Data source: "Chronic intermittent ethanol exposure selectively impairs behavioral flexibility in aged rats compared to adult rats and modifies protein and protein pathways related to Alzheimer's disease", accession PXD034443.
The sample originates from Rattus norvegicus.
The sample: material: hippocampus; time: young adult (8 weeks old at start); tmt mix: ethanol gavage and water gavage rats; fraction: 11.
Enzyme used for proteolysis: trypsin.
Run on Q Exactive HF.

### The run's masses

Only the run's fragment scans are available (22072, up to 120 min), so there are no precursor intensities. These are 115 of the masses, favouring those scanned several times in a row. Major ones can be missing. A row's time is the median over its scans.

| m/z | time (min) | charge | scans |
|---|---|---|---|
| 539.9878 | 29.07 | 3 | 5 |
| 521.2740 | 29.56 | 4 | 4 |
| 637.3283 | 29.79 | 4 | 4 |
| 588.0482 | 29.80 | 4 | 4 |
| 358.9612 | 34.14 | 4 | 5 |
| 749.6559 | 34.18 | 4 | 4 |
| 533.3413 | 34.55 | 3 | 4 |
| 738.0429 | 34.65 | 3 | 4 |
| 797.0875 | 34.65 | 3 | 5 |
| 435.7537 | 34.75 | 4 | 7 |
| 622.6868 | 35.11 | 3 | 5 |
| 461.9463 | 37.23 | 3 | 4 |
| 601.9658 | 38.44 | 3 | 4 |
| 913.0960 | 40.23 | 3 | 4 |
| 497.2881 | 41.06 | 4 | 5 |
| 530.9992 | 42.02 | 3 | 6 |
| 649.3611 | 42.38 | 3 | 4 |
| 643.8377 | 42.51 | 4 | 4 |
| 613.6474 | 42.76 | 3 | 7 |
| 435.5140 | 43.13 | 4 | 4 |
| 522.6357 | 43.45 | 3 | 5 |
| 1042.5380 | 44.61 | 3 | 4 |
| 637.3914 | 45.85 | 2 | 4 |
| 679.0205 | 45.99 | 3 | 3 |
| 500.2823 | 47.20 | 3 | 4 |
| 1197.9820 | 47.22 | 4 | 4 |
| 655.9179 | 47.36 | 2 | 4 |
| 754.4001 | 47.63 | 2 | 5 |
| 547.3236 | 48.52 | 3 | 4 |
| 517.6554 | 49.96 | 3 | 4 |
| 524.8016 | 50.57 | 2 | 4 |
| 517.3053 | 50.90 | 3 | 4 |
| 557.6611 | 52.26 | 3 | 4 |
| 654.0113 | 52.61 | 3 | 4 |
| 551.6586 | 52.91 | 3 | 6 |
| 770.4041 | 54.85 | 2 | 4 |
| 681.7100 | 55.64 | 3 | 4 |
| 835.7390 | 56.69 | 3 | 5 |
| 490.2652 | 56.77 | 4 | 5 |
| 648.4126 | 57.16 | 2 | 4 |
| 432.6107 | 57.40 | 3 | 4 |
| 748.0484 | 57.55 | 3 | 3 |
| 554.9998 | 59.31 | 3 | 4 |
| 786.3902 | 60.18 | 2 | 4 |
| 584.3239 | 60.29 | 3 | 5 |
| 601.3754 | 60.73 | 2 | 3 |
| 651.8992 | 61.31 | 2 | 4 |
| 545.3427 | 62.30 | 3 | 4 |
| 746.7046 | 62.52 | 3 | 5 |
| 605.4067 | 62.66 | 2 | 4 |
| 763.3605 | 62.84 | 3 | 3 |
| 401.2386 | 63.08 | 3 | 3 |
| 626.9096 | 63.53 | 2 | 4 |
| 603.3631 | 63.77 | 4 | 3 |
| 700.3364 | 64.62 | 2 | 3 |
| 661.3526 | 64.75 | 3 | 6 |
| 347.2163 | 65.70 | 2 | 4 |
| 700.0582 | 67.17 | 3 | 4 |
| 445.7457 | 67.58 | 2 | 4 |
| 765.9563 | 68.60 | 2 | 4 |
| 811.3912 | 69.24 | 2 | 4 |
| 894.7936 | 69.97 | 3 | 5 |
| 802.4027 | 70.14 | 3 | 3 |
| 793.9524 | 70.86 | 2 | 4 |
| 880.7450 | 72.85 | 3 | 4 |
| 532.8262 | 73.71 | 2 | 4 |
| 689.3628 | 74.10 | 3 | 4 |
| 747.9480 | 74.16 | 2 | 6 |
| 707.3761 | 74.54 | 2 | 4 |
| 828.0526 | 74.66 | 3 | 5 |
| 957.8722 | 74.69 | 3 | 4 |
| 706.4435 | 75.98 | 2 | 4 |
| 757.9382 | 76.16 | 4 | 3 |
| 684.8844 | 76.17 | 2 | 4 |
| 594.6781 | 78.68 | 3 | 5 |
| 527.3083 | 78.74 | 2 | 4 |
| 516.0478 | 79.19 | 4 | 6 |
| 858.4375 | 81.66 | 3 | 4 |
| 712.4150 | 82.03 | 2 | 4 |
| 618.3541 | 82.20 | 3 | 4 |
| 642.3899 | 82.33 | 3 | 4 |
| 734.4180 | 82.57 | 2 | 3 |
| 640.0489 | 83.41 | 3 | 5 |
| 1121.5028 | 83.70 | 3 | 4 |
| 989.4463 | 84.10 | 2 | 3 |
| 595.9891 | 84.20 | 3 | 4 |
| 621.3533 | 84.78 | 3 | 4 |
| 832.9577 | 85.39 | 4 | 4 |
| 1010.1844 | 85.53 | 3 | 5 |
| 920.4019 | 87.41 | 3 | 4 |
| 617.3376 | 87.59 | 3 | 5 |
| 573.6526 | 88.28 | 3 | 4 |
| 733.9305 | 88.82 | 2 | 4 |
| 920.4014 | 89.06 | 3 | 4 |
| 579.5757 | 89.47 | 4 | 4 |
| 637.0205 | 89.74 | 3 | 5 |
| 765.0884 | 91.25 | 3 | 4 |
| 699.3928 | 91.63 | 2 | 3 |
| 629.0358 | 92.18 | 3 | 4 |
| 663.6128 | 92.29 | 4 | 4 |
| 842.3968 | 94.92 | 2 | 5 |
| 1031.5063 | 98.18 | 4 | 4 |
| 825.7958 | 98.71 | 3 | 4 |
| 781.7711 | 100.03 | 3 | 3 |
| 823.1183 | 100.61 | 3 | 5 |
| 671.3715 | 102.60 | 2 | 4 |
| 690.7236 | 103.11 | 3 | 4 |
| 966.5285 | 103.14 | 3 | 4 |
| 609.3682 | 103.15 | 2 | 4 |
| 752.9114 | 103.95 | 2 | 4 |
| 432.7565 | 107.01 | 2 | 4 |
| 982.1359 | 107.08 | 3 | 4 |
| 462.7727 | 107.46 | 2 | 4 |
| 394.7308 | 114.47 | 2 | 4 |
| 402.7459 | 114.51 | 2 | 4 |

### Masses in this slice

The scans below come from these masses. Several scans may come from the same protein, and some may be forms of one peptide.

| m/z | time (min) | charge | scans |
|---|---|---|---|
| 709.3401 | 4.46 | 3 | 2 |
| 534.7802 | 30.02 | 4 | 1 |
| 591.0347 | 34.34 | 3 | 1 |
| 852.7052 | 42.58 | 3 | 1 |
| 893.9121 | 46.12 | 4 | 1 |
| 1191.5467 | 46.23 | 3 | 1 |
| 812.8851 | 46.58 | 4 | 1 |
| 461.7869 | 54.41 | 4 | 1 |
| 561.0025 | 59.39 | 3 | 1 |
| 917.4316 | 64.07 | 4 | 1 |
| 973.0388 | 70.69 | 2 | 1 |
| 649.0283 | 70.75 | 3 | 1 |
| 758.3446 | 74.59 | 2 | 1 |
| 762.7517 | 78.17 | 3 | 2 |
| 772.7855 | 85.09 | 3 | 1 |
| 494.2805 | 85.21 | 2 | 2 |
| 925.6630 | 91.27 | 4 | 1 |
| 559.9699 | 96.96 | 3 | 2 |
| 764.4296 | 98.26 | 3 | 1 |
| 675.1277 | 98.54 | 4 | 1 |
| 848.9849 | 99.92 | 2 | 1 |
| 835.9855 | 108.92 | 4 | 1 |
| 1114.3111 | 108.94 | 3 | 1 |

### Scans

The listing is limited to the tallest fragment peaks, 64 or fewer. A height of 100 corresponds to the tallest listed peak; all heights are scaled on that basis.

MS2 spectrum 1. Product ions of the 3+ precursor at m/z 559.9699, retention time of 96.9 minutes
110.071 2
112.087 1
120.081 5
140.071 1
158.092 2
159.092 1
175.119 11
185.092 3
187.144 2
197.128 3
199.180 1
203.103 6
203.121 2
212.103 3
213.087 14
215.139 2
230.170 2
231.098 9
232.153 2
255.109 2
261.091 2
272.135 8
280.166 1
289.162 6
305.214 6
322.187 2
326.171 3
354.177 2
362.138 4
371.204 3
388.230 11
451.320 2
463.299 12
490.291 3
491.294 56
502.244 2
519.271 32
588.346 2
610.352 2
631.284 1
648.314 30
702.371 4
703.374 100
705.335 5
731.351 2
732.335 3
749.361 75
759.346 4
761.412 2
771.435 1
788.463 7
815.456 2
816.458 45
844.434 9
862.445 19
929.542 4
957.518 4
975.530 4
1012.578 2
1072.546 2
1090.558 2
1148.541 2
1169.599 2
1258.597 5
Ranking:
#1 [+304.2071]-WPDLLTEMVNR (confident, 99%)
Fragment annotation:
110.071 2 unknown
112.087 1 imm. R-NH3
120.081 5 unknown
140.071 1 unknown
158.092 2 y1-NH3
159.092 1 imm. W
175.119 11 y1
185.092 3 internal PD-CO
187.144 2 internal LT-CO
197.128 3 internal LT-H2O
199.180 1 unknown
203.103 6 internal TE-CO
203.121 2 unknown
212.103 3 unknown
213.087 14 internal PD
215.139 2 internal LT
230.170 2 unknown
231.098 9 internal TE
232.153 2 unknown
255.109 2 unknown
261.091 2 internal EM
272.135 8 y2-NH3
280.166 1 unknown
289.162 6 y2
305.214 6 whole tag
322.187 2 unknown
326.171 3 internal PDL
354.177 2 unknown
362.138 4 internal TEM
371.204 3 y3-NH3
388.230 11 y3
451.320 2 unknown
463.299 12 a1
490.291 3 unknown
491.294 56 b1
502.244 2 y4-NH3
519.271 32 y4
588.346 2 b2
610.352 2 unknown
631.284 1 y5-NH3
648.314 30 y5
702.371 4 unknown
703.374 100 b3
705.335 5 unknown
731.351 2 y6-H2O
732.335 3 y6-NH3
749.361 75 y6
759.346 4 unknown
761.412 2 unknown
771.435 1 unknown
788.463 7 a4
815.456 2 unknown
816.458 45 b4
844.434 9 y7-H2O
862.445 19 y7
929.542 4 b5
957.518 4 y8-H2O
975.530 4 y8
1012.578 2 b6-H2O
1072.546 2 y9-H2O
1090.558 2 y9
1148.541 2 unknown
1169.599 2 y10-H2O
1258.597 5 unknown

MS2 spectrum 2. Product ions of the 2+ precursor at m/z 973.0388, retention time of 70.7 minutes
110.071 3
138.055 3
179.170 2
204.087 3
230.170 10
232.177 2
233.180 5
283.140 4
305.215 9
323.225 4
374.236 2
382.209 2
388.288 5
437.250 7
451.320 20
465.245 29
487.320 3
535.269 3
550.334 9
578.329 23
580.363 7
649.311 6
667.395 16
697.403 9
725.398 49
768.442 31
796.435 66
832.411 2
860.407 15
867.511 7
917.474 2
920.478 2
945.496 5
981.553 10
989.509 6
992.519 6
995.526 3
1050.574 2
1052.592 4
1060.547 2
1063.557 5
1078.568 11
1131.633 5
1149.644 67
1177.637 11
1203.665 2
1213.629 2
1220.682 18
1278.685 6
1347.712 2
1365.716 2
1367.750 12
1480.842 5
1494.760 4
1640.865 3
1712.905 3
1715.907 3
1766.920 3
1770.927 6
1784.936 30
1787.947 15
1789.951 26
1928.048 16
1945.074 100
Ranking:
#1 [+304.2071]-C[+57.0215]IFAPANVTSEK[+304.2071] (confident, 99%)
Fragment annotation:
110.071 3 unknown
138.055 3 unknown
179.170 2 unknown
204.087 3 unknown
230.170 10 unknown
232.177 2 unknown
233.180 5 unknown
283.140 4 internal PAN
305.215 9 whole tag
323.225 4 unknown
374.236 2 unknown
382.209 2 internal PANV
388.288 5 unknown
437.250 7 a1
451.320 20 y1
465.245 29 b1
487.320 3 unknown
535.269 3 unknown
550.334 9 a2
578.329 23 b2
580.363 7 y2
649.311 6 unknown
667.395 16 y3
697.403 9 a3
725.398 49 b3
768.442 31 y4
796.435 66 b4
832.411 2 unknown
860.407 15 unknown
867.511 7 y5
917.474 2 unknown
920.478 2 unknown
945.496 5 unknown
981.553 10 y6
989.509 6 unknown
992.519 6 unknown
995.526 3 unknown
1050.574 2 a7
1052.592 4 y7
1060.547 2 unknown
1063.557 5 unknown
1078.568 11 b7
1131.633 5 y8-H2O
1149.644 67 y8
1177.637 11 b8
1203.665 2 y9-NH3
1213.629 2 unknown
1220.682 18 y9
1278.685 6 b9
1347.712 2 b10-H2O
1365.716 2 b10
1367.750 12 y10
1480.842 5 y11
1494.760 4 b11
1640.865 3 unknown
1712.905 3 unknown
1715.907 3 unknown
1766.920 3 unknown
1770.927 6 unknown
1784.936 30 unknown
1787.947 15 unknown
1789.951 26 unknown
1928.048 16 unknown
1945.074 100 precursor

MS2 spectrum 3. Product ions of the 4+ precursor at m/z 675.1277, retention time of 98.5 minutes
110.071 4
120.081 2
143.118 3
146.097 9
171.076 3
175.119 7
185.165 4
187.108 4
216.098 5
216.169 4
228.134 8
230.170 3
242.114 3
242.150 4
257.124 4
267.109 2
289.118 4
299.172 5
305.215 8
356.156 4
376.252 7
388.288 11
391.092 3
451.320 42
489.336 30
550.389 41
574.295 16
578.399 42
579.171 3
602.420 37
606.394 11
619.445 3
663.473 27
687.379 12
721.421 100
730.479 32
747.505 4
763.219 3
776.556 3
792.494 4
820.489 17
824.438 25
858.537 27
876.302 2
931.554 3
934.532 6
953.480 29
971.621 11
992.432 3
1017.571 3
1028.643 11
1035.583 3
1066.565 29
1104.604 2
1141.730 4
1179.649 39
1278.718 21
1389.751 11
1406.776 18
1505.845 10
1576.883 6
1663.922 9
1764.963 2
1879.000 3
Ranking: not identified

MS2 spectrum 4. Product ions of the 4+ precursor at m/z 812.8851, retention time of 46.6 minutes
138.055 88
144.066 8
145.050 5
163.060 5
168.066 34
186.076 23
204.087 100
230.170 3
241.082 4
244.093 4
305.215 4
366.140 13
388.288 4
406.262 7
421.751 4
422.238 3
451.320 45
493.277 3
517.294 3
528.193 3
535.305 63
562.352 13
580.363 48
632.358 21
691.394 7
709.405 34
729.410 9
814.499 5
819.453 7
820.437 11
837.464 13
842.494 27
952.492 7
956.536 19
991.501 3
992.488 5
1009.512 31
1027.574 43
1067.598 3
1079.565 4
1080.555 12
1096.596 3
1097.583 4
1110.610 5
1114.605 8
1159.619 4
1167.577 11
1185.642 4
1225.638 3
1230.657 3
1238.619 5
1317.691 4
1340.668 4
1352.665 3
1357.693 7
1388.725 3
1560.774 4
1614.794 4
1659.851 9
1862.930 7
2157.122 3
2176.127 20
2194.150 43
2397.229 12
Ranking:
#1 [+304.2071]-TEPPLN[+1054.3700]ASAGDQEEK[+304.2071] (probable, 90%)
Fragment annotation:
138.055 88 HexNAc fragment
144.066 8 HexNAc fragment
145.050 5 unknown
163.060 5 unknown
168.066 34 HexNAc-2H2O
186.076 23 HexNAc-H2O
204.087 100 HexNAc
230.170 3 unknown
241.082 4 unknown
244.093 4 internal DQ
305.215 4 whole tag
366.140 13 HexHexNAc
388.288 4 unknown
406.262 7 b1
421.751 4 unknown
422.238 3 internal PPLN
451.320 45 y1
493.277 3 internal PPLNA
517.294 3 b2-H2O
528.193 3 Hex2HexNAc
535.305 63 b2
562.352 13 y2-H2O
580.363 48 y2
632.358 21 b3
691.394 7 y3-H2O
709.405 34 y3
729.410 9 b4
814.499 5 a5
819.453 7 y4-H2O
820.437 11 y4-NH3
837.464 13 y4
842.494 27 b5
952.492 7 y5
956.536 19 b6
991.501 3 y6-H2O
992.488 5 y6-NH3
1009.512 31 y6
1027.574 43 b7
1067.598 3 unknown
1079.565 4 unknown
1080.555 12 y7
1096.596 3 b8-H2O
1097.583 4 b8-NH3
1110.610 5 unknown
1114.605 8 b8
1159.619 4 unknown
1167.577 11 y8
1185.642 4 b9
1225.638 3 b10-NH3
1230.657 3 unknown
1238.619 5 y9
1317.691 4 unknown
1340.668 4 b11-NH3
1352.665 3 y10
1357.693 7 b11
1388.725 3 unknown
1560.774 4 unknown
1614.794 4 b13
1659.851 9 y13
1862.930 7 unknown
2157.122 3 unknown
2176.127 20 unknown
2194.150 43 Y0
2397.229 12 Y1

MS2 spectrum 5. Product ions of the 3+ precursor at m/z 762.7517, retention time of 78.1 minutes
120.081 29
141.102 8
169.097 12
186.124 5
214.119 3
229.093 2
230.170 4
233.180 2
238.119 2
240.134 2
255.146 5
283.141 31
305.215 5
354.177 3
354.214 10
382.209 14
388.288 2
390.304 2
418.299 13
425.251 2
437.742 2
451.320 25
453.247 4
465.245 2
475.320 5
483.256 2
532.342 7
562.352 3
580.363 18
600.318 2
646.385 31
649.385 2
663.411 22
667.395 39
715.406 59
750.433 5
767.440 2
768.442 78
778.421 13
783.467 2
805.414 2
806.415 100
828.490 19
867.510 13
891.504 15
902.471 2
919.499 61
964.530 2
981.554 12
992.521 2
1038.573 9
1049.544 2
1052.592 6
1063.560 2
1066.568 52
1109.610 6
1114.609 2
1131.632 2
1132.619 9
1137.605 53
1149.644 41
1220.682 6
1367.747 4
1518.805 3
Against scan 2, the neutral mass is about 341.17 Da heavier. Shared peaks include that scan's y3, y4, y5, y6, y7, y8, y9 and y10. Moved by the same mass: scan 2's b1 to 806.415 (b5 here), b2 to 919.499 (b6 here), b3 to 1066.568 (b7 here), b4 to 1137.605 (b8 here), b8 to 1518.805 (b12 here).
Ranking:
#1 [+304.2071]-LGGNC[+57.0215]IFAPANVTSEK[+304.2071] (confident, 99%)
Fragment annotation:
120.081 29 imm. F
141.102 8 internal AP-CO
169.097 12 internal AP
186.124 5 internal NV-CO
214.119 3 internal NV
229.093 2 internal GGN
230.170 4 unknown
233.180 2 unknown
238.119 2 unknown
240.134 2 internal APA
255.146 5 unknown
283.141 31 internal PAN
305.215 5 whole tag
354.177 3 internal APAN
354.214 10 unknown
382.209 14 internal PANV
388.288 2 unknown
390.304 2 a1
418.299 13 b1
425.251 2 y5-H2O 2+
437.742 2 unknown
451.320 25 y1
453.247 4 unknown
465.245 2 unknown
475.320 5 b2
483.256 2 internal PANVT
532.342 7 b3
562.352 3 y2-H2O
580.363 18 y2
600.318 2 unknown
646.385 31 b4
649.385 2 y3-H2O
663.411 22 unknown
667.395 39 y3
715.406 59 unknown
750.433 5 y4-H2O
767.440 2 unknown
768.442 78 y4
778.421 13 a5
783.467 2 unknown
805.414 2 unknown
806.415 100 b5
828.490 19 unknown
867.510 13 y5
891.504 15 a6
902.471 2 b6-NH3
919.499 61 b6
964.530 2 y6-NH3
981.554 12 y6
992.521 2 unknown
1038.573 9 a7
1049.544 2 b7-NH3
1052.592 6 y7
1063.560 2 unknown
1066.568 52 b7
1109.610 6 a8
1114.609 2 unknown
1131.632 2 y8-H2O
1132.619 9 y8-NH3
1137.605 53 b8
1149.644 41 y8
1220.682 6 y9
1367.747 4 y10
1518.805 3 b12

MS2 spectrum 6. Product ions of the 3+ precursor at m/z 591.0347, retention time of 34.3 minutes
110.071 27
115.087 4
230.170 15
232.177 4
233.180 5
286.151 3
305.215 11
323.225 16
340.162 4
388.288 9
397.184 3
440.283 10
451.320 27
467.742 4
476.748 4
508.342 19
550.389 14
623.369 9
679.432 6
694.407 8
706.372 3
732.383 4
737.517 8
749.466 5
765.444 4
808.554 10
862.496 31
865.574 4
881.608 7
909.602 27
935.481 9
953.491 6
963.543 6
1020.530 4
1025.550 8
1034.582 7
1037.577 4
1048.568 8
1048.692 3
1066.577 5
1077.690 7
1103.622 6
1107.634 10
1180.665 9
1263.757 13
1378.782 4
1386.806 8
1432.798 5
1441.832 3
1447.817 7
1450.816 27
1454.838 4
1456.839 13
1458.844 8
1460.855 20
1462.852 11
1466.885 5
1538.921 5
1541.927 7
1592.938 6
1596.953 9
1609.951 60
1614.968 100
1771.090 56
Ranking:
#1 [+304.2071]-K[+304.2071]ATPAADGK[+304.2071] (confident, 99%)
Fragment annotation:
110.071 27 unknown
115.087 4 unknown
230.170 15 unknown
232.177 4 unknown
233.180 5 unknown
286.151 3 unknown
305.215 11 whole tag
323.225 16 unknown
340.162 4 unknown
388.288 9 unknown
397.184 3 unknown
440.283 10 unknown
451.320 27 y1
467.742 4 unknown
476.748 4 unknown
508.342 19 y2
550.389 14 unknown
623.369 9 y3
679.432 6 unknown
694.407 8 y4
706.372 3 unknown
732.383 4 unknown
737.517 8 b1
749.466 5 unknown
765.444 4 y5
808.554 10 b2
862.496 31 y6
865.574 4 unknown
881.608 7 a3
909.602 27 b3
935.481 9 unknown
953.491 6 unknown
963.543 6 y7
1020.530 4 unknown
1025.550 8 unknown
1034.582 7 y8
1037.577 4 unknown
1048.568 8 unknown
1048.692 3 unknown
1066.577 5 unknown
1077.690 7 b5
1103.622 6 unknown
1107.634 10 unknown
1180.665 9 unknown
1263.757 13 b7
1378.782 4 unknown
1386.806 8 unknown
1432.798 5 unknown
1441.832 3 unknown
1447.817 7 unknown
1450.816 27 unknown
1454.838 4 unknown
1456.839 13 unknown
1458.844 8 unknown
1460.855 20 unknown
1462.852 11 unknown
1466.885 5 unknown
1538.921 5 unknown
1541.927 7 unknown
1592.938 6 unknown
1596.953 9 unknown
1609.951 60 unknown
1614.968 100 unknown
1771.090 56 precursor

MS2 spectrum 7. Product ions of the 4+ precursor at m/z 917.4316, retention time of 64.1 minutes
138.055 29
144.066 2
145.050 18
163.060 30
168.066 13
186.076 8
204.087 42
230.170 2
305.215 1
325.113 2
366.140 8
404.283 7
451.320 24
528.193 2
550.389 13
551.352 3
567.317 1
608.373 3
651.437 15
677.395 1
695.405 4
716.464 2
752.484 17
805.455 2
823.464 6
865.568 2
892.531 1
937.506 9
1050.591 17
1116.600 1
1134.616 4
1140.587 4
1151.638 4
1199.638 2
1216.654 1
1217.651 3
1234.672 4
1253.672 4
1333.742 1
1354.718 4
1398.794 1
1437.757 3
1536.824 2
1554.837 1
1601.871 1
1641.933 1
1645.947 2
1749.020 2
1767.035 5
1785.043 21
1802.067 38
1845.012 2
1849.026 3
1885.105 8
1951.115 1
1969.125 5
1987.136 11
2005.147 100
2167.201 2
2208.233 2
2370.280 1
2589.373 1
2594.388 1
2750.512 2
Ranking:
#1 [+304.2071]-VFGSQN[+1864.6342]LTTVK[+304.2071] (probable, 90%)
Fragment annotation:
138.055 29 HexNAc fragment
144.066 2 HexNAc fragment
145.050 18 unknown
163.060 30 unknown
168.066 13 HexNAc-2H2O
186.076 8 HexNAc-H2O
204.087 42 HexNAc
230.170 2 unknown
305.215 1 whole tag
325.113 2 unknown
366.140 8 HexHexNAc
404.283 7 b1
451.320 24 y1
528.193 2 Hex2HexNAc
550.389 13 y2
551.352 3 b2
567.317 1 unknown
608.373 3 b3
651.437 15 y3
677.395 1 b4-H2O
695.405 4 b4
716.464 2 unknown
752.484 17 y4
805.455 2 b5-H2O
823.464 6 b5
865.568 2 y5
892.531 1 unknown
937.506 9 b6
1050.591 17 b7
1116.600 1 unknown
1134.616 4 b8-NH3
1140.587 4 unknown
1151.638 4 b8
1199.638 2 unknown
1216.654 1 unknown
1217.651 3 unknown
1234.672 4 b9-H2O
1253.672 4 unknown
1333.742 1 b10-H2O
1354.718 4 unknown
1398.794 1 y10
1437.757 3 unknown
1536.824 2 unknown
1554.837 1 unknown
1601.871 1 unknown
1641.933 1 unknown
1645.947 2 unknown
1749.020 2 unknown
1767.035 5 unknown
1785.043 21 unknown
1802.067 38 Y0
1845.012 2 unknown
1849.026 3 unknown
1885.105 8 unknown
1951.115 1 unknown
1969.125 5 unknown
1987.136 11 unknown
2005.147 100 Y1
2167.201 2 unknown
2208.233 2 Y2
2370.280 1 Y3
2589.373 1 unknown
2594.388 1 unknown
2750.512 2 unknown

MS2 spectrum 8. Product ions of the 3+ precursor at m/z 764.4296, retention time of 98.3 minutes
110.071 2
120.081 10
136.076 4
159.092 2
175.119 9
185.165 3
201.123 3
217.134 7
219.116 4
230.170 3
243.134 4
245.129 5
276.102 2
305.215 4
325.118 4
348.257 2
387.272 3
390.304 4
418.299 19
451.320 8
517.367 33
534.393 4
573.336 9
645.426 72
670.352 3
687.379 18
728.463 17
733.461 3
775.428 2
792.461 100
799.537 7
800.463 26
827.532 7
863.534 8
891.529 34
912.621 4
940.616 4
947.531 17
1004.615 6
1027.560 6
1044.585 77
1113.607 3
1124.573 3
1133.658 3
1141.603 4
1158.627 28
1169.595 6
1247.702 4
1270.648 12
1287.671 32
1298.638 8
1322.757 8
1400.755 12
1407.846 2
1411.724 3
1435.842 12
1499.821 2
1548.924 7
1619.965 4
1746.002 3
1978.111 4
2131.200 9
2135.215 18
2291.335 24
Ranking:
#1 [+304.2071]-LVQM[+15.9949]VIENPFLNGEVIR (confident, 99%)
Fragment annotation:
110.071 2 unknown
120.081 10 imm. F
136.076 4 unknown
159.092 2 unknown
175.119 9 y1
185.165 3 unknown
201.123 3 unknown
217.134 7 internal PF-CO
219.116 4 unknown
230.170 3 unknown
243.134 4 internal IE
245.129 5 internal PF
276.102 2 internal QM[+15.9949]
305.215 4 whole tag
325.118 4 unknown
348.257 2 unknown
387.272 3 y3
390.304 4 a1
418.299 19 b1
451.320 8 unknown
517.367 33 b2
534.393 4 unknown
573.336 9 y5
645.426 72 b3
670.352 3 y6-NH3
687.379 18 y6
728.463 17 b4-CH4SO
733.461 3 unknown
775.428 2 b4-NH3
792.461 100 b4
799.537 7 unknown
800.463 26 y7
827.532 7 b5-CH4SO
863.534 8 a5
891.529 34 b5
912.621 4 unknown
940.616 4 b6-CH4SO
947.531 17 y8
1004.615 6 b6
1027.560 6 y9-NH3
1044.585 77 y9
1113.607 3 unknown
1124.573 3 unknown
1133.658 3 b7
1141.603 4 y10-NH3
1158.627 28 y10
1169.595 6 unknown
1247.702 4 b8
1270.648 12 y11-NH3
1287.671 32 y11
1298.638 8 unknown
1322.757 8 unknown
1400.755 12 y12
1407.846 2 unknown
1411.724 3 unknown
1435.842 12 unknown
1499.821 2 y13
1548.924 7 unknown
1619.965 4 unknown
1746.002 3 unknown
1978.111 4 unknown
2131.200 9 unknown
2135.215 18 unknown
2291.335 24 unknown

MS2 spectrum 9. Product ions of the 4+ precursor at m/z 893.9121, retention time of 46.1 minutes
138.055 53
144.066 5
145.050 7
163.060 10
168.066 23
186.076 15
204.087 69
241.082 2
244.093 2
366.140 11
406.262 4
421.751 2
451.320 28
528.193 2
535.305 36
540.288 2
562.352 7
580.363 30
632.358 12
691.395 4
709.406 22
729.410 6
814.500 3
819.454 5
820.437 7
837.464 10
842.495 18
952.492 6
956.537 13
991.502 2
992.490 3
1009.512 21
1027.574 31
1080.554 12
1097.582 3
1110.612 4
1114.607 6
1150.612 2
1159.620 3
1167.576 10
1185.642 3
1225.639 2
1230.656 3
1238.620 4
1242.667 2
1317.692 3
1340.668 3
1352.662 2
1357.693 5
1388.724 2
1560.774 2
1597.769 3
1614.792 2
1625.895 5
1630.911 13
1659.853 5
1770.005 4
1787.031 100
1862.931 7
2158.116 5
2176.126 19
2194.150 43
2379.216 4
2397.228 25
Ranking:
#1 [+304.2071]-TEPPLN[+1378.4757]ASAGDQEEK[+304.2071] (probable, 90%)
Fragment annotation:
138.055 53 HexNAc fragment
144.066 5 HexNAc fragment
145.050 7 unknown
163.060 10 unknown
168.066 23 HexNAc-2H2O
186.076 15 HexNAc-H2O
204.087 69 HexNAc
241.082 2 unknown
244.093 2 internal DQ
366.140 11 HexHexNAc
406.262 4 b1
421.751 2 unknown
451.320 28 y1
528.193 2 Hex2HexNAc
535.305 36 b2
540.288 2 unknown
562.352 7 y2-H2O
580.363 30 y2
632.358 12 b3
691.395 4 y3-H2O
709.406 22 y3
729.410 6 b4
814.500 3 a5
819.454 5 y4-H2O
820.437 7 y4-NH3
837.464 10 y4
842.495 18 b5
952.492 6 y5
956.537 13 b6
991.502 2 y6-H2O
992.490 3 y6-NH3
1009.512 21 y6
1027.574 31 b7
1080.554 12 y7
1097.582 3 b8-NH3
1110.612 4 unknown
1114.607 6 b8
1150.612 2 unknown
1159.620 3 unknown
1167.576 10 y8
1185.642 3 b9
1225.639 2 b10-NH3
1230.656 3 unknown
1238.620 4 y9
1242.667 2 b10
1317.692 3 unknown
1340.668 3 b11-NH3
1352.662 2 y10
1357.693 5 b11
1388.724 2 unknown
1560.774 2 unknown
1597.769 3 b13-NH3
1614.792 2 b13
1625.895 5 unknown
1630.911 13 unknown
1659.853 5 y13
1770.005 4 unknown
1787.031 100 unknown
1862.931 7 unknown
2158.116 5 unknown
2176.126 19 unknown
2194.150 43 Y0
2379.216 4 unknown
2397.228 25 Y1

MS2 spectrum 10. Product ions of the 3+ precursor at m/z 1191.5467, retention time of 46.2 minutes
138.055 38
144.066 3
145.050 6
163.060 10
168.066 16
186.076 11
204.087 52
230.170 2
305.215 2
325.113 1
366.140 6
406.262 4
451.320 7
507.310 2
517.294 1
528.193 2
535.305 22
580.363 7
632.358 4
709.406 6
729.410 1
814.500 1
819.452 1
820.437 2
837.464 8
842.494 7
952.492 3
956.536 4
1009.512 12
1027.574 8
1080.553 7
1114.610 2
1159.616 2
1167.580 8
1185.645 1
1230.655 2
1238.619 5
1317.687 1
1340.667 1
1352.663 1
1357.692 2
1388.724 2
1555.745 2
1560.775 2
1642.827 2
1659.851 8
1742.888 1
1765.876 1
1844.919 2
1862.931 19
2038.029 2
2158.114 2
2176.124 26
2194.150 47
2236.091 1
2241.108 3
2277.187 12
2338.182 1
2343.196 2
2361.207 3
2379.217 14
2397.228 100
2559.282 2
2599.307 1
Ranking:
#1 [+304.2071]-TEPPLN[+1378.4757]ASAGDQEEK[+304.2071] (probable, 90%)
Fragment annotation:
138.055 38 HexNAc fragment
144.066 3 HexNAc fragment
145.050 6 unknown
163.060 10 unknown
168.066 16 HexNAc-2H2O
186.076 11 HexNAc-H2O
204.087 52 HexNAc
230.170 2 unknown
305.215 2 whole tag
325.113 1 unknown
366.140 6 HexHexNAc
406.262 4 b1
451.320 7 y1
507.310 2 a2
517.294 1 b2-H2O
528.193 2 Hex2HexNAc
535.305 22 b2
580.363 7 y2
632.358 4 b3
709.406 6 y3
729.410 1 b4
814.500 1 a5
819.452 1 y4-H2O
820.437 2 y4-NH3
837.464 8 y4
842.494 7 b5
952.492 3 y5
956.536 4 b6
1009.512 12 y6
1027.574 8 b7
1080.553 7 y7
1114.610 2 b8
1159.616 2 unknown
1167.580 8 y8
1185.645 1 b9
1230.655 2 unknown
1238.619 5 y9
1317.687 1 unknown
1340.667 1 b11-NH3
1352.663 1 y10
1357.692 2 b11
1388.724 2 unknown
1555.745 2 unknown
1560.775 2 unknown
1642.827 2 y13-NH3
1659.851 8 y13
1742.888 1 unknown
1765.876 1 unknown
1844.919 2 unknown
1862.931 19 unknown
2038.029 2 unknown
2158.114 2 unknown
2176.124 26 unknown
2194.150 47 Y0
2236.091 1 unknown
2241.108 3 unknown
2277.187 12 unknown
2338.182 1 unknown
2343.196 2 unknown
2361.207 3 unknown
2379.217 14 unknown
2397.228 100 Y1
2559.282 2 unknown
2599.307 1 unknown

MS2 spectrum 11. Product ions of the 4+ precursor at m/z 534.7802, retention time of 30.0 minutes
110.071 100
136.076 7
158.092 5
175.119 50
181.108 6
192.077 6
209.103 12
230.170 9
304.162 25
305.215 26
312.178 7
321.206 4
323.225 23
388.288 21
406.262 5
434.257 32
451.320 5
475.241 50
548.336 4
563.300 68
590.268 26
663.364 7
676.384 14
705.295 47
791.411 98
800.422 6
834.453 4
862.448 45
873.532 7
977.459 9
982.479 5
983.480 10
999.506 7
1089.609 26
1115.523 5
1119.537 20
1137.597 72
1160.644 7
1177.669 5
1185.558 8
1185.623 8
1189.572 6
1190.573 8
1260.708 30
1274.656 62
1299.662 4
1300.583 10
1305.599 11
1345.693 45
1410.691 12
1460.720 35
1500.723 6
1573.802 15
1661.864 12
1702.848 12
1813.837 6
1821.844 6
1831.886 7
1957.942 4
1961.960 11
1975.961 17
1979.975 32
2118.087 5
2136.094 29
Ranking:
#1 [+304.2071]-EEIDAHK[+304.2071]DDYHR (confident, 99%)
Fragment annotation:
110.071 100 imm. H
136.076 7 imm. Y
158.092 5 y1-NH3
175.119 50 y1
181.108 6 internal AH-CO
192.077 6 unknown
209.103 12 internal AH
230.170 9 unknown
304.162 25 unknown
305.215 26 whole tag
312.178 7 y2
321.206 4 unknown
323.225 23 unknown
388.288 21 unknown
406.262 5 a1
434.257 32 b1
451.320 5 unknown
475.241 50 y3
548.336 4 internal K[+304.2071]D
563.300 68 b2
590.268 26 y4
663.364 7 internal K[+304.2071]DD
676.384 14 b3
705.295 47 y5
791.411 98 b4
800.422 6 internal HK[+304.2071]DD
834.453 4 a5
862.448 45 b5
873.532 7 unknown
977.459 9 unknown
982.479 5 unknown
983.480 10 unknown
999.506 7 b6
1089.609 26 unknown
1115.523 5 unknown
1119.537 20 unknown
1137.597 72 y6
1160.644 7 unknown
1177.669 5 unknown
1185.558 8 unknown
1185.623 8 unknown
1189.572 6 unknown
1190.573 8 unknown
1260.708 30 unknown
1274.656 62 y7
1299.662 4 unknown
1300.583 10 unknown
1305.599 11 unknown
1345.693 45 y8
1410.691 12 unknown
1460.720 35 y9
1500.723 6 unknown
1573.802 15 y10
1661.864 12 b9
1702.848 12 y11
1813.837 6 unknown
1821.844 6 unknown
1831.886 7 unknown
1957.942 4 unknown
1961.960 11 unknown
1975.961 17 unknown
1979.975 32 unknown
2118.087 5 unknown
2136.094 29 precursor

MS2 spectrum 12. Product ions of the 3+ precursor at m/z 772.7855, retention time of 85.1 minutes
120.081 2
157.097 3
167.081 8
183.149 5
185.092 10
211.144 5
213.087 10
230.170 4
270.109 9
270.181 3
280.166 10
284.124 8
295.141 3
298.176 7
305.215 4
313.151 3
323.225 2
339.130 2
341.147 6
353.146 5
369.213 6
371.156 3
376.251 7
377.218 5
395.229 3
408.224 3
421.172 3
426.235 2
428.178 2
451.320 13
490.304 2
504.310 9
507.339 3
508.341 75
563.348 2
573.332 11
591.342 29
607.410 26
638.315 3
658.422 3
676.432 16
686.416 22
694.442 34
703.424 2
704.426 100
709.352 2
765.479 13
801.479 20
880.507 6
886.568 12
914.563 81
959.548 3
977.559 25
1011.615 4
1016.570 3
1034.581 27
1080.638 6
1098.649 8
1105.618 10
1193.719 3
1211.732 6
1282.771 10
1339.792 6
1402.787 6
Ranking:
#1 [+304.2071]-AQSLPLPSLAGPDASVGK[+304.2071] (confident, 99%)
Fragment annotation:
120.081 2 unknown
157.097 3 internal VG
167.081 8 internal PS-H2O
183.149 5 internal LP-CO
185.092 10 internal PS
211.144 5 internal LP
213.087 10 internal PD
230.170 4 unknown
270.109 9 internal GPD
270.181 3 unknown
280.166 10 internal SLP-H2O
284.124 8 internal PDA
295.141 3 unknown
298.176 7 internal SLP
305.215 4 whole tag
313.151 3 unknown
323.225 2 unknown
339.130 2 unknown
341.147 6 internal AGPD
353.146 5 unknown
369.213 6 internal PSLA
371.156 3 internal PDAS
376.251 7 b1
377.218 5 unknown
395.229 3 internal PLPS
408.224 3 unknown
421.172 3 unknown
426.235 2 internal QSLP
428.178 2 unknown
451.320 13 y1
490.304 2 unknown
504.310 9 b2
507.339 3 unknown
508.341 75 y2
563.348 2 a3
573.332 11 b3-H2O
591.342 29 b3
607.410 26 y3
638.315 3 unknown
658.422 3 unknown
676.432 16 y4-H2O
686.416 22 b4-H2O
694.442 34 y4
703.424 2 unknown
704.426 100 b4
709.352 2 unknown
765.479 13 y5
801.479 20 b5
880.507 6 y6
886.568 12 a6
914.563 81 b6
959.548 3 y7-H2O
977.559 25 y7
1011.615 4 b7
1016.570 3 y8-H2O
1034.581 27 y8
1080.638 6 b8-H2O
1098.649 8 b8
1105.618 10 y9
1193.719 3 b9-H2O
1211.732 6 b9
1282.771 10 b10
1339.792 6 b11
1402.787 6 y12

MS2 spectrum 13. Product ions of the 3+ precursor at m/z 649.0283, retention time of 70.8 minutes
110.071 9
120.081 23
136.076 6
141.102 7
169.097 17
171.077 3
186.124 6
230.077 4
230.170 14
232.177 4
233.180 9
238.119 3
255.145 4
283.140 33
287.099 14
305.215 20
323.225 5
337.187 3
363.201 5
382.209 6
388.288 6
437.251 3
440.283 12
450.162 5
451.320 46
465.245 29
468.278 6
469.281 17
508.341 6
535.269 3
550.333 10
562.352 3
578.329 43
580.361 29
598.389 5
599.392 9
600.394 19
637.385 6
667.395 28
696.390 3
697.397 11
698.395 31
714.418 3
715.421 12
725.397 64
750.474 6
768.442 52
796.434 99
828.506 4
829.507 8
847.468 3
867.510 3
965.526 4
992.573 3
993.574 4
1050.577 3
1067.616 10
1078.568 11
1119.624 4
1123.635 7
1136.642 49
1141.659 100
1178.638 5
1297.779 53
Same neutral mass as scan 2, at another charge and at about the same time. The peaks in common include that scan's b3, b4, b7, y1, y2, y3, y4 and y5.
Ranking:
#1 [+304.2071]-C[+57.0215]IFAPANVTSEK[+304.2071] (confident, 99%)
Fragment annotation:
110.071 9 unknown
120.081 23 imm. F
136.076 6 unknown
141.102 7 internal AP-CO
169.097 17 internal AP
171.077 3 unknown
186.124 6 unknown
230.077 4 unknown
230.170 14 unknown
232.177 4 unknown
233.180 9 unknown
238.119 3 unknown
255.145 4 unknown
283.140 33 internal PAN
287.099 14 unknown
305.215 20 whole tag
323.225 5 unknown
337.187 3 unknown
363.201 5 unknown
382.209 6 internal PANV
388.288 6 unknown
437.251 3 a1
440.283 12 unknown
450.162 5 unknown
451.320 46 y1
465.245 29 b1
468.278 6 unknown
469.281 17 unknown
508.341 6 unknown
535.269 3 unknown
550.333 10 a2
562.352 3 y2-H2O
578.329 43 b2
580.361 29 y2
598.389 5 unknown
599.392 9 unknown
600.394 19 unknown
637.385 6 unknown
667.395 28 y3
696.390 3 unknown
697.397 11 a3
698.395 31 unknown
714.418 3 unknown
715.421 12 unknown
725.397 64 b3
750.474 6 unknown
768.442 52 y4
796.434 99 b4
828.506 4 unknown
829.507 8 unknown
847.468 3 unknown
867.510 3 y5
965.526 4 unknown
992.573 3 unknown
993.574 4 unknown
1050.577 3 a7
1067.616 10 unknown
1078.568 11 b7
1119.624 4 unknown
1123.635 7 unknown
1136.642 49 unknown
1141.659 100 unknown
1178.638 5 unknown
1297.779 53 unknown

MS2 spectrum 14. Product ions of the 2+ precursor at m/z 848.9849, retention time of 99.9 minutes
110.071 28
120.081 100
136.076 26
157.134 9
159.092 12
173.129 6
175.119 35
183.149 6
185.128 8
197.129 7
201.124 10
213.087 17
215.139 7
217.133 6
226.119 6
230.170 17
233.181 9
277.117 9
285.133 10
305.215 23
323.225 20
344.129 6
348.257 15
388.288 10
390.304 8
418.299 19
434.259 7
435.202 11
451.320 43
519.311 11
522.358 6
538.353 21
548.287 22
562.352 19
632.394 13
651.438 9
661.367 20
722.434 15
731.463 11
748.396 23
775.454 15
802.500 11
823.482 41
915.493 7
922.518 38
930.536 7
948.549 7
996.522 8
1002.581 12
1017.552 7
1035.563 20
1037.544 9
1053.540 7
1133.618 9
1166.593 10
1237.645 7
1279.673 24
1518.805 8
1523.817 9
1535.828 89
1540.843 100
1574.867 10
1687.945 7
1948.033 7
Ranking:
#1 [+304.2071]-ILEDLNMLYIR (confident, 99%)
Fragment annotation:
110.071 28 unknown
120.081 100 unknown
136.076 26 imm. Y
157.134 9 unknown
159.092 12 unknown
173.129 6 unknown
175.119 35 y1
183.149 6 unknown
185.128 8 unknown
197.129 7 unknown
201.124 10 unknown
213.087 17 unknown
215.139 7 unknown
217.133 6 unknown
226.119 6 unknown
230.170 17 unknown
233.181 9 unknown
277.117 9 unknown
285.133 10 unknown
305.215 23 whole tag
323.225 20 unknown
344.129 6 unknown
348.257 15 unknown
388.288 10 unknown
390.304 8 a1
418.299 19 b1
434.259 7 unknown
435.202 11 unknown
451.320 43 unknown
519.311 11 unknown
522.358 6 unknown
538.353 21 unknown
548.287 22 unknown
562.352 19 unknown
632.394 13 unknown
651.438 9 unknown
661.367 20 unknown
722.434 15 unknown
731.463 11 unknown
748.396 23 unknown
775.454 15 b4
802.500 11 unknown
823.482 41 unknown
915.493 7 unknown
922.518 38 y7
930.536 7 unknown
948.549 7 unknown
996.522 8 unknown
1002.581 12 b6
1017.552 7 unknown
1035.563 20 unknown
1037.544 9 y8
1053.540 7 unknown
1133.618 9 b7
1166.593 10 y9
1237.645 7 unknown
1279.673 24 y10
1518.805 8 unknown
1523.817 9 unknown
1535.828 89 unknown
1540.843 100 unknown
1574.867 10 unknown
1687.945 7 unknown
1948.033 7 unknown

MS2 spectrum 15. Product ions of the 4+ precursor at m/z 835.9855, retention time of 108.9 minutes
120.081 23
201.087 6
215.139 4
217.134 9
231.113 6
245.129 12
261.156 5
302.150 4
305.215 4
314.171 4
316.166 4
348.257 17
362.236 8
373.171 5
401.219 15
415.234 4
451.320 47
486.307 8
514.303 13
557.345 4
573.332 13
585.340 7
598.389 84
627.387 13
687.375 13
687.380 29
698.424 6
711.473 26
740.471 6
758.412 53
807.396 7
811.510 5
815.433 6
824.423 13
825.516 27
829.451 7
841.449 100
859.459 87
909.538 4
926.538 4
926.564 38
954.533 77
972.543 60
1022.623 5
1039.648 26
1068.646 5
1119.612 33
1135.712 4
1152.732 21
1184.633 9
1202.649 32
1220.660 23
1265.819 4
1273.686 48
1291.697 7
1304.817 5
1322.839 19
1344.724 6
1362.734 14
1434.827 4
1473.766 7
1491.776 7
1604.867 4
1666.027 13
Ranking:
#1 [+304.2071]-GPNNATLFTAAEIAPFVGILLTNLFK[+304.2071] (confident, 99%)
Fragment annotation:
120.081 23 imm. F
201.087 6 internal AE
215.139 4 internal TL
217.134 9 internal PF-CO
231.113 6 unknown
245.129 12 internal PF
261.156 5 unknown
302.150 4 unknown
305.215 4 whole tag
314.171 4 internal AEI
316.166 4 internal APF
348.257 17 unknown
362.236 8 b1
373.171 5 internal TAAE
401.219 15 internal PFVG
415.234 4 internal APFV
451.320 47 y1
486.307 8 unknown
514.303 13 internal PFVGI
557.345 4 unknown
573.332 13 b3
585.340 7 unknown
598.389 84 y2
627.387 13 internal PFVGIL
687.375 13 b4
687.380 29 unknown
698.424 6 unknown
711.473 26 y3
740.471 6 unknown
758.412 53 b5
807.396 7 unknown
811.510 5 unknown
815.433 6 unknown
824.423 13 unknown
825.516 27 y4
829.451 7 unknown
841.449 100 b6-H2O
859.459 87 b6
909.538 4 y5-NH3
926.538 4 unknown
926.564 38 y5
954.533 77 b7-H2O
972.543 60 b7
1022.623 5 y6-NH3
1039.648 26 y6
1068.646 5 unknown
1119.612 33 b8
1135.712 4 y7-NH3
1152.732 21 y7
1184.633 9 unknown
1202.649 32 b9-H2O
1220.660 23 b9
1265.819 4 y8
1273.686 48 b10-H2O
1291.697 7 b10
1304.817 5 y9-H2O
1322.839 19 y9
1344.724 6 b11-H2O
1362.734 14 b11
1434.827 4 unknown
1473.766 7 b12-H2O
1491.776 7 b12
1604.867 4 b13
1666.027 13 y12

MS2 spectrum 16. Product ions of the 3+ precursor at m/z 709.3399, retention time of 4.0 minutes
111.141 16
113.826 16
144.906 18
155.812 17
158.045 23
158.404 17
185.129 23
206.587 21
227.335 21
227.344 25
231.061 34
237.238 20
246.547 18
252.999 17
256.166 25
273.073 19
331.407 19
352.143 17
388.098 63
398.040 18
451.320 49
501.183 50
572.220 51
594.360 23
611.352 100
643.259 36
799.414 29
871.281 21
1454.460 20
Ranking:
#1 [+42.0106]-DDDIAALVVDNGSGMC[+57.0215]K[+304.2071] (confident, 99%)
Fragment annotation:
111.141 16 unknown
113.826 16 unknown
144.906 18 unknown
155.812 17 unknown
158.045 23 b1
158.404 17 unknown
185.129 23 internal IA
206.587 21 unknown
227.335 21 unknown
227.344 25 unknown
231.061 34 internal DD
237.238 20 unknown
246.547 18 unknown
252.999 17 unknown
256.166 25 internal IAA
273.073 19 b2
331.407 19 unknown
352.143 17 unknown
388.098 63 b3
398.040 18 unknown
451.320 49 y1
501.183 50 b4
572.220 51 b5
594.360 23 unknown
611.352 100 y2
643.259 36 b6
799.414 29 y4
871.281 21 unknown
1454.460 20 unknown

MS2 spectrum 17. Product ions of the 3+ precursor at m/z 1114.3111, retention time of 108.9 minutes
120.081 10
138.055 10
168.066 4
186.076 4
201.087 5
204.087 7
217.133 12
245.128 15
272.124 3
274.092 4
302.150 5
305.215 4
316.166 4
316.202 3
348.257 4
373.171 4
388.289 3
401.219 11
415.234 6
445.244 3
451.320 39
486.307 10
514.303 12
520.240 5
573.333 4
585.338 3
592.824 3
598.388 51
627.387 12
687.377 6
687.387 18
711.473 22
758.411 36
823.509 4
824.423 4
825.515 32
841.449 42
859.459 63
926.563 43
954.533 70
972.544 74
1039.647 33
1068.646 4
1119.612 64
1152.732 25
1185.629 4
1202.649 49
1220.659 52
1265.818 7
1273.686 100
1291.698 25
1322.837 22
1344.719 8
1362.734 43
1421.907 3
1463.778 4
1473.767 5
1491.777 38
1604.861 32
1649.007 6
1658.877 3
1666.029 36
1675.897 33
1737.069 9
Same neutral mass as scan 15, in a different charge state and at about the same time. Shared peaks include scan 15's y3, y4, y5, y6, y7, y8, y9 and y12.
Ranking:
#1 [+304.2071]-GPNNATLFTAAEIAPFVGILLTNLFK[+304.2071] (confident, 99%)
Fragment annotation:
120.081 10 imm. F
138.055 10 unknown
168.066 4 unknown
186.076 4 unknown
201.087 5 internal AE
204.087 7 unknown
217.133 12 internal PF-CO
245.128 15 internal PF
272.124 3 internal AAE
274.092 4 unknown
302.150 5 unknown
305.215 4 whole tag
316.166 4 internal APF
316.202 3 unknown
348.257 4 unknown
373.171 4 internal TAAE
388.289 3 unknown
401.219 11 internal PFVG
415.234 6 internal APFV
445.244 3 unknown
451.320 39 y1
486.307 10 unknown
514.303 12 internal PFVGI
520.240 5 unknown
573.333 4 b3
585.338 3 unknown
592.824 3 unknown
598.388 51 y2
627.387 12 internal PFVGIL
687.377 6 b4
687.387 18 unknown
711.473 22 y3
758.411 36 b5
823.509 4 unknown
824.423 4 unknown
825.515 32 y4
841.449 42 b6-H2O
859.459 63 b6
926.563 43 y5
954.533 70 b7-H2O
972.544 74 b7
1039.647 33 y6
1068.646 4 unknown
1119.612 64 b8
1152.732 25 y7
1185.629 4 unknown
1202.649 49 b9-H2O
1220.659 52 b9
1265.818 7 y8
1273.686 100 b10-H2O
1291.698 25 b10
1322.837 22 y9
1344.719 8 b11-H2O
1362.734 43 b11
1421.907 3 y10
1463.778 4 a12
1473.767 5 b12-H2O
1491.777 38 b12
1604.861 32 b13
1649.007 6 y12-NH3
1658.877 3 b14-NH3
1666.029 36 y12
1675.897 33 b14
1737.069 9 y13

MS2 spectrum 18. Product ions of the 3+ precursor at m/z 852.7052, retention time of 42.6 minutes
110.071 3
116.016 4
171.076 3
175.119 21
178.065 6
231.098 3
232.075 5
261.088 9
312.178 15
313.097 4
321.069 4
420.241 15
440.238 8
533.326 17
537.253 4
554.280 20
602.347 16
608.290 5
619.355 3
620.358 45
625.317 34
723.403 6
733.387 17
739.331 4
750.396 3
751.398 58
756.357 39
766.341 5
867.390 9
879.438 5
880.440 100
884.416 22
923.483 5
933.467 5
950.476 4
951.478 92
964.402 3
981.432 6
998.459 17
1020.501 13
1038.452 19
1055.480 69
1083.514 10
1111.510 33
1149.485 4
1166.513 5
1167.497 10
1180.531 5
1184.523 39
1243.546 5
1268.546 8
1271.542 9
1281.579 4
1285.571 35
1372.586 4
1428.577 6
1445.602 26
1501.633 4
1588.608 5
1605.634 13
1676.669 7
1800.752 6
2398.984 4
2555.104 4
Ranking:
#1 [+304.2071]-DISMEAC[+57.0215]C[+57.0215]TEGNQMANQHR (confident, 99%)
Fragment annotation:
110.071 3 imm. H
116.016 4 unknown
171.076 3 unknown
175.119 21 y1
178.065 6 unknown
231.098 3 internal TE
232.075 5 internal AC[+57.0215]
261.088 9 internal ME
312.178 15 y2
313.097 4 unknown
321.069 4 internal C[+57.0215]C[+57.0215]
420.241 15 b1
440.238 8 y3
533.326 17 b2
537.253 4 y4-NH3
554.280 20 y4
602.347 16 b3-H2O
608.290 5 y5-NH3
619.355 3 unknown
620.358 45 b3
625.317 34 y5
723.403 6 a4
733.387 17 b4-H2O
739.331 4 y6-NH3
750.396 3 unknown
751.398 58 b4
756.357 39 y6
766.341 5 unknown
867.390 9 y7-NH3
879.438 5 unknown
880.440 100 b5
884.416 22 y7
923.483 5 a6
933.467 5 b6-H2O
950.476 4 unknown
951.478 92 b6
964.402 3 unknown
981.432 6 y8-NH3
998.459 17 y8
1020.501 13 unknown
1038.452 19 y9-NH3
1055.480 69 y9
1083.514 10 a7
1111.510 33 b7
1149.485 4 unknown
1166.513 5 y10-H2O
1167.497 10 y10-NH3
1180.531 5 unknown
1184.523 39 y10
1243.546 5 a8
1268.546 8 y11-NH3
1271.542 9 b8
1281.579 4 unknown
1285.571 35 y11
1372.586 4 b9
1428.577 6 y12-NH3
1445.602 26 y12
1501.633 4 b10
1588.608 5 y13-NH3
1605.634 13 y13
1676.669 7 y14
1800.752 6 b13
2398.984 4 unknown
2555.104 4 unknown

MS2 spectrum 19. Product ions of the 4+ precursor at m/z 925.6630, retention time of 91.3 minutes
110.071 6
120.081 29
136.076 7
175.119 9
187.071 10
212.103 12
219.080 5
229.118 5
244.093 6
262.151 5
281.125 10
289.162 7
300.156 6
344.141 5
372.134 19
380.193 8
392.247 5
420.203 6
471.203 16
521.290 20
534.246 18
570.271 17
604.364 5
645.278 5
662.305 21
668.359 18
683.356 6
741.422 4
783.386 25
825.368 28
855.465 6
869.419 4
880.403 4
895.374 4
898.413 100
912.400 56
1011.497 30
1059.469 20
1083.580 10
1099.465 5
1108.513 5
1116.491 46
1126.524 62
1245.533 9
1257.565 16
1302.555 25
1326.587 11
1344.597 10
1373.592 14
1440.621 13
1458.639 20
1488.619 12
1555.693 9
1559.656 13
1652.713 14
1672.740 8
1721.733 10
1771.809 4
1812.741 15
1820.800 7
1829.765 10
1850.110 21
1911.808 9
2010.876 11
Ranking:
#1 [+304.2071]-SEFDDIDMSNPNC[+57.0215]VVIADAGEGFSYQNMNR (confident, 99%)
Fragment annotation:
110.071 6 unknown
120.081 29 imm. F
136.076 7 imm. Y
175.119 9 y1
187.071 10 internal AD
212.103 12 internal NP
219.080 5 internal MS
229.118 5 internal DI
244.093 6 internal DAG
262.151 5 unknown
281.125 10 unknown
289.162 7 y2
300.156 6 internal IAD
344.141 5 unknown
372.134 19 internal PNC[+57.0215]
380.193 8 unknown
392.247 5 b1
420.203 6 y3
471.203 16 internal PNC[+57.0215]V
521.290 20 b2
534.246 18 y4
570.271 17 internal PNC[+57.0215]VV
604.364 5 unknown
645.278 5 y5-NH3
662.305 21 y5
668.359 18 b3
683.356 6 internal PNC[+57.0215]VVI
741.422 4 unknown
783.386 25 b4
825.368 28 y6
855.465 6 unknown
869.419 4 unknown
880.403 4 b5-H2O
895.374 4 y7-NH3
898.413 100 b5
912.400 56 y7
1011.497 30 b6
1059.469 20 y8
1083.580 10 unknown
1099.465 5 y9-NH3
1108.513 5 b7-H2O
1116.491 46 y9
1126.524 62 b7
1245.533 9 y10
1257.565 16 b8
1302.555 25 y11
1326.587 11 b9-H2O
1344.597 10 b9
1373.592 14 y12
1440.621 13 b10-H2O
1458.639 20 b10
1488.619 12 y13
1555.693 9 b11
1559.656 13 y14
1652.713 14 b12-NH3
1672.740 8 y15
1721.733 10 unknown
1771.809 4 y16
1812.741 15 b13-NH3
1820.800 7 unknown
1829.765 10 b13
1850.110 21 unknown
1911.808 9 b14-NH3
2010.876 11 b15-NH3

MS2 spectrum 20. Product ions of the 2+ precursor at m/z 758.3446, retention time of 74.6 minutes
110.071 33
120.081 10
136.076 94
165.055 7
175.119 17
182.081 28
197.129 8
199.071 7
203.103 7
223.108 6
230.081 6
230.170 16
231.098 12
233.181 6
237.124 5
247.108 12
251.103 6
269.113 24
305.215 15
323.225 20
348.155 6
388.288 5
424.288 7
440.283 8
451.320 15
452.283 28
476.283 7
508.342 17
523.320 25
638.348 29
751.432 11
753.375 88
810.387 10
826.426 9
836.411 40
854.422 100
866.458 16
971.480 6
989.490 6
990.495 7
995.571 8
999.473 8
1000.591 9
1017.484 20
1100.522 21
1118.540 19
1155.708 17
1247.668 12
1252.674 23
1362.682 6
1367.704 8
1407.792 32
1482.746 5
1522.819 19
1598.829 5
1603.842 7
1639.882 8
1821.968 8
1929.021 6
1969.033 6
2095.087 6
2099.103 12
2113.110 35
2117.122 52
Ranking:
#1 [+304.2071]-FADDTYTESY (confident, 99%)
Fragment annotation:
110.071 33 unknown
120.081 10 imm. F
136.076 94 imm. Y
165.055 7 unknown
175.119 17 unknown
182.081 28 y1
197.129 8 unknown
199.071 7 unknown
203.103 7 internal TE-CO
223.108 6 unknown
230.081 6 unknown
230.170 16 unknown
231.098 12 internal TE
233.181 6 unknown
237.124 5 unknown
247.108 12 unknown
251.103 6 y2-H2O
269.113 24 y2
305.215 15 whole tag
323.225 20 unknown
348.155 6 unknown
388.288 5 unknown
424.288 7 a1
440.283 8 unknown
451.320 15 unknown
452.283 28 b1
476.283 7 unknown
508.342 17 unknown
523.320 25 b2
638.348 29 b3
751.432 11 unknown
753.375 88 b4
810.387 10 unknown
826.426 9 a5
836.411 40 b5-H2O
854.422 100 b5
866.458 16 unknown
971.480 6 unknown
989.490 6 a6
990.495 7 a6 isotope
995.571 8 unknown
999.473 8 b6-H2O
1000.591 9 unknown
1017.484 20 b6
1100.522 21 b7-H2O
1118.540 19 b7
1155.708 17 unknown
1247.668 12 unknown
1252.674 23 unknown
1362.682 6 unknown
1367.704 8 unknown
1407.792 32 unknown
1482.746 5 unknown
1522.819 19 unknown
1598.829 5 unknown
1603.842 7 unknown
1639.882 8 unknown
1821.968 8 unknown
1929.021 6 unknown
1969.033 6 unknown
2095.087 6 unknown
2099.103 12 unknown
2113.110 35 unknown
2117.122 52 unknown

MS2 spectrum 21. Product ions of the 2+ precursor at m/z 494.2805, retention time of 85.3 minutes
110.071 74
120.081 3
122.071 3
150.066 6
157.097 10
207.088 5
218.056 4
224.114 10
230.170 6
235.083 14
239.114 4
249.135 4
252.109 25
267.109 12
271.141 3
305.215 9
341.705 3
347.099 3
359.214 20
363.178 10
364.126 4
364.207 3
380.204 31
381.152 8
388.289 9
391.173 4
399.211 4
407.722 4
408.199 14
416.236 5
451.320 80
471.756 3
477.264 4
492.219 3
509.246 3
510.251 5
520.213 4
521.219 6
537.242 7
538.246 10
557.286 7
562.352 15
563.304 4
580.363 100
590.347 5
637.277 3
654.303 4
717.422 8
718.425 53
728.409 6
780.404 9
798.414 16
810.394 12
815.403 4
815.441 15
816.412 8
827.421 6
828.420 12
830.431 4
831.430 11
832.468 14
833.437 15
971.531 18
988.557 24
Ranking: unassigned

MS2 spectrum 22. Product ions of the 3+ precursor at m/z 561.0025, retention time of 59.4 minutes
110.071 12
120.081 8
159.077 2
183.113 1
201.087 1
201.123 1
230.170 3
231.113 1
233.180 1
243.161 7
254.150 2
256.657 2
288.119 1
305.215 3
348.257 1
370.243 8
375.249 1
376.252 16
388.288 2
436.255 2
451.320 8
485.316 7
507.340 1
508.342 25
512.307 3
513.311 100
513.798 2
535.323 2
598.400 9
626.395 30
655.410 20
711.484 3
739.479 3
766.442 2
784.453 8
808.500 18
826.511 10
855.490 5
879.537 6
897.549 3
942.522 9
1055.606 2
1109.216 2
Ranking:
#1 [+304.2071]-AHILSAEFGK[+304.2071] (confident, 99%)
Fragment annotation:
110.071 12 imm. H
120.081 8 imm. F
159.077 2 internal SA
183.113 1 internal LS-H2O
201.087 1 internal AE
201.123 1 internal LS
230.170 3 unknown
231.113 1 unknown
233.180 1 unknown
243.161 7 unknown
254.150 2 unknown
256.657 2 unknown
288.119 1 internal SAE
305.215 3 whole tag
348.257 1 a1
370.243 8 b4 2+
375.249 1 unknown
376.252 16 b1
388.288 2 unknown
436.255 2 unknown
451.320 8 y1
485.316 7 a2
507.340 1 unknown
508.342 25 y2
512.307 3 unknown
513.311 100 b2
513.798 2 b7 2+
535.323 2 unknown
598.400 9 a3
626.395 30 b3
655.410 20 y3
711.484 3 a4
739.479 3 b4
766.442 2 y4-H2O
784.453 8 y4
808.500 18 b5-H2O
826.511 10 b5
855.490 5 y5
879.537 6 b6-H2O
897.549 3 b6
942.522 9 y6
1055.606 2 y7
1109.216 2 unknown

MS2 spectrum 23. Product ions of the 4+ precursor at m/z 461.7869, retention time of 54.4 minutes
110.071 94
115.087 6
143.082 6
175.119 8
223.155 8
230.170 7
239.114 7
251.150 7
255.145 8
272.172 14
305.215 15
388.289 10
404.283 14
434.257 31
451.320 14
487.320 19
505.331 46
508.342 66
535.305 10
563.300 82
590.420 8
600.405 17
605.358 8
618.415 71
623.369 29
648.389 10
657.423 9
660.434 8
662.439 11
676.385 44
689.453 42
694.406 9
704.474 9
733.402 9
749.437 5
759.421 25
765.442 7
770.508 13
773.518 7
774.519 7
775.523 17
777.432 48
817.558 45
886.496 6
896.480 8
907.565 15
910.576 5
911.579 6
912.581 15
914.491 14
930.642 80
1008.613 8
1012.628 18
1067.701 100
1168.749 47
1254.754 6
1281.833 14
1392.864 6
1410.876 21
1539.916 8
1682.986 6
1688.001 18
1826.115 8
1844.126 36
Ranking:
#1 [+304.2071]-EELTHLIK[+304.2071]PR (confident, 99%)
Fragment annotation:
110.071 94 imm. H
115.087 6 unknown
143.082 6 unknown
175.119 8 y1
223.155 8 internal HL-CO
230.170 7 unknown
239.114 7 internal TH
251.150 7 internal HL
255.145 8 y2-NH3
272.172 14 y2
305.215 15 whole tag
388.289 10 unknown
404.283 14 unknown
434.257 31 b1
451.320 14 unknown
487.320 19 unknown
505.331 46 unknown
508.342 66 unknown
535.305 10 a2
563.300 82 b2
590.420 8 unknown
600.405 17 unknown
605.358 8 unknown
618.415 71 unknown
623.369 29 unknown
648.389 10 a3
657.423 9 unknown
660.434 8 unknown
662.439 11 unknown
676.385 44 b3
689.453 42 unknown
694.406 9 unknown
704.474 9 y3
733.402 9 unknown
749.437 5 a4
759.421 25 b4-H2O
765.442 7 unknown
770.508 13 unknown
773.518 7 unknown
774.519 7 unknown
775.523 17 unknown
777.432 48 b4
817.558 45 y4
886.496 6 a5
896.480 8 b5-H2O
907.565 15 unknown
910.576 5 unknown
911.579 6 unknown
912.581 15 unknown
914.491 14 b5
930.642 80 y5
1008.613 8 unknown
1012.628 18 unknown
1067.701 100 y6
1168.749 47 y7
1254.754 6 unknown
1281.833 14 y8
1392.864 6 y9-H2O
1410.876 21 y9
1539.916 8 unknown
1682.986 6 unknown
1688.001 18 unknown
1826.115 8 unknown
1844.126 36 precursor

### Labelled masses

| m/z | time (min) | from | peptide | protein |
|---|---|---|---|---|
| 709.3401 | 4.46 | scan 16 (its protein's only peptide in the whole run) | [+42.0106]-DDDIAALVVDNGSGMC[+57.0215]K[+304.2071] | Actb (rests on one peptide) |
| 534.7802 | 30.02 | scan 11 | [+304.2071]-EEIDAHK[+304.2071]DDYHR | Spectrin beta chain (A6HCB4) |
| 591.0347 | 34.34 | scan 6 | [+304.2071]-K[+304.2071]ATPAADGK[+304.2071] | Cend1 |
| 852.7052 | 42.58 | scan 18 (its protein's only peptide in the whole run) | [+304.2071]-DISMEAC[+57.0215]C[+57.0215]TEGNQMANQHR | Fbln1 (rests on one peptide) |
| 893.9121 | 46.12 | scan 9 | [+304.2071]-TEPPLN[+1378.4757]ASAGDQEEK[+304.2071] | Hyou1 |
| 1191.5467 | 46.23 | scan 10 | [+304.2071]-TEPPLN[+1378.4757]ASAGDQEEK[+304.2071] | Hyou1 |
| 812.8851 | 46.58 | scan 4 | [+304.2071]-TEPPLN[+1054.3700]ASAGDQEEK[+304.2071] | Hyou1 |
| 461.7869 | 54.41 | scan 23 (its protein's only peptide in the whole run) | [+304.2071]-EELTHLIK[+304.2071]PR | Ccdc141 (rests on one peptide) |
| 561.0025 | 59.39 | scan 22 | [+304.2071]-AHILSAEFGK[+304.2071] | Spectrin beta chain (A6HCB4) |
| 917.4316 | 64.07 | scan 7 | [+304.2071]-VFGSQN[+1864.6342]LTTVK[+304.2071] | Hyou1 |
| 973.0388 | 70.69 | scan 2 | [+304.2071]-C[+57.0215]IFAPANVTSEK[+304.2071] | Hsd17b10 |
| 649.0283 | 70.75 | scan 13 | [+304.2071]-C[+57.0215]IFAPANVTSEK[+304.2071] | Hsd17b10 |
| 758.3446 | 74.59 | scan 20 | [+304.2071]-FADDTYTESY | Rab1A (or a close relative) |
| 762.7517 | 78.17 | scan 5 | [+304.2071]-LGGNC[+57.0215]IFAPANVTSEK[+304.2071] | Hsd17b10 |
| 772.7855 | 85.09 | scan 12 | [+304.2071]-AQSLPLPSLAGPDASVGK[+304.2071] | Spectrin beta chain (A6HCB4) |
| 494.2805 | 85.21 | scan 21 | unknown | - |
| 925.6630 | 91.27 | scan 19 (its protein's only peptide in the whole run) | [+304.2071]-SEFDDIDMSNPNC[+57.0215]VVIADAGEGFSYQNMNR | Lhpp (rests on one peptide) |
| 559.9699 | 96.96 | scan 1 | [+304.2071]-WPDLLTEMVNR | Cse1l |
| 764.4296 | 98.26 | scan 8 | [+304.2071]-LVQM[+15.9949]VIENPFLNGEVIR | Hsd17b10 |
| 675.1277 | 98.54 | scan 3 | unknown | - |
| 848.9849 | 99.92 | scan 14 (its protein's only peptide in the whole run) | [+304.2071]-ILEDLNMLYIR | Rtkn (rests on one peptide) |
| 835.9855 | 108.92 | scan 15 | [+304.2071]-GPNNATLFTAAEIAPFVGILLTNLFK[+304.2071] | Cse1l |
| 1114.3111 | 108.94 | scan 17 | [+304.2071]-GPNNATLFTAAEIAPFVGILLTNLFK[+304.2071] | Cse1l |

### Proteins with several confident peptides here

- Scans 1, 15 and 17: 2 peptides of Exportin-2 (Cse1l, A0ABK0L107). These scans cover residues 127-137 and 534-559 of its 978 residues.
- Scans 2, 5, 8 and 13: 3 peptides of 3-hydroxyacyl-CoA dehydrogenase type-2 (Hsd17b10, O70351). These scans cover residues 54-69 and 236-252 of its 261 residues.
- Scans 4, 7, 9 and 10: 2 peptides of Hypoxia up-regulated protein 1 (Hyou1, Q63617). These scans cover residues 510-520 and 926-940 of its 999 residues.
- Scans 11, 12 and 22: 3 peptides of Spectrin beta chain (LOC314251, A6HCB4). These scans cover residues 549-558, 1108-1119 and 2316-2333 of its 2347 residues.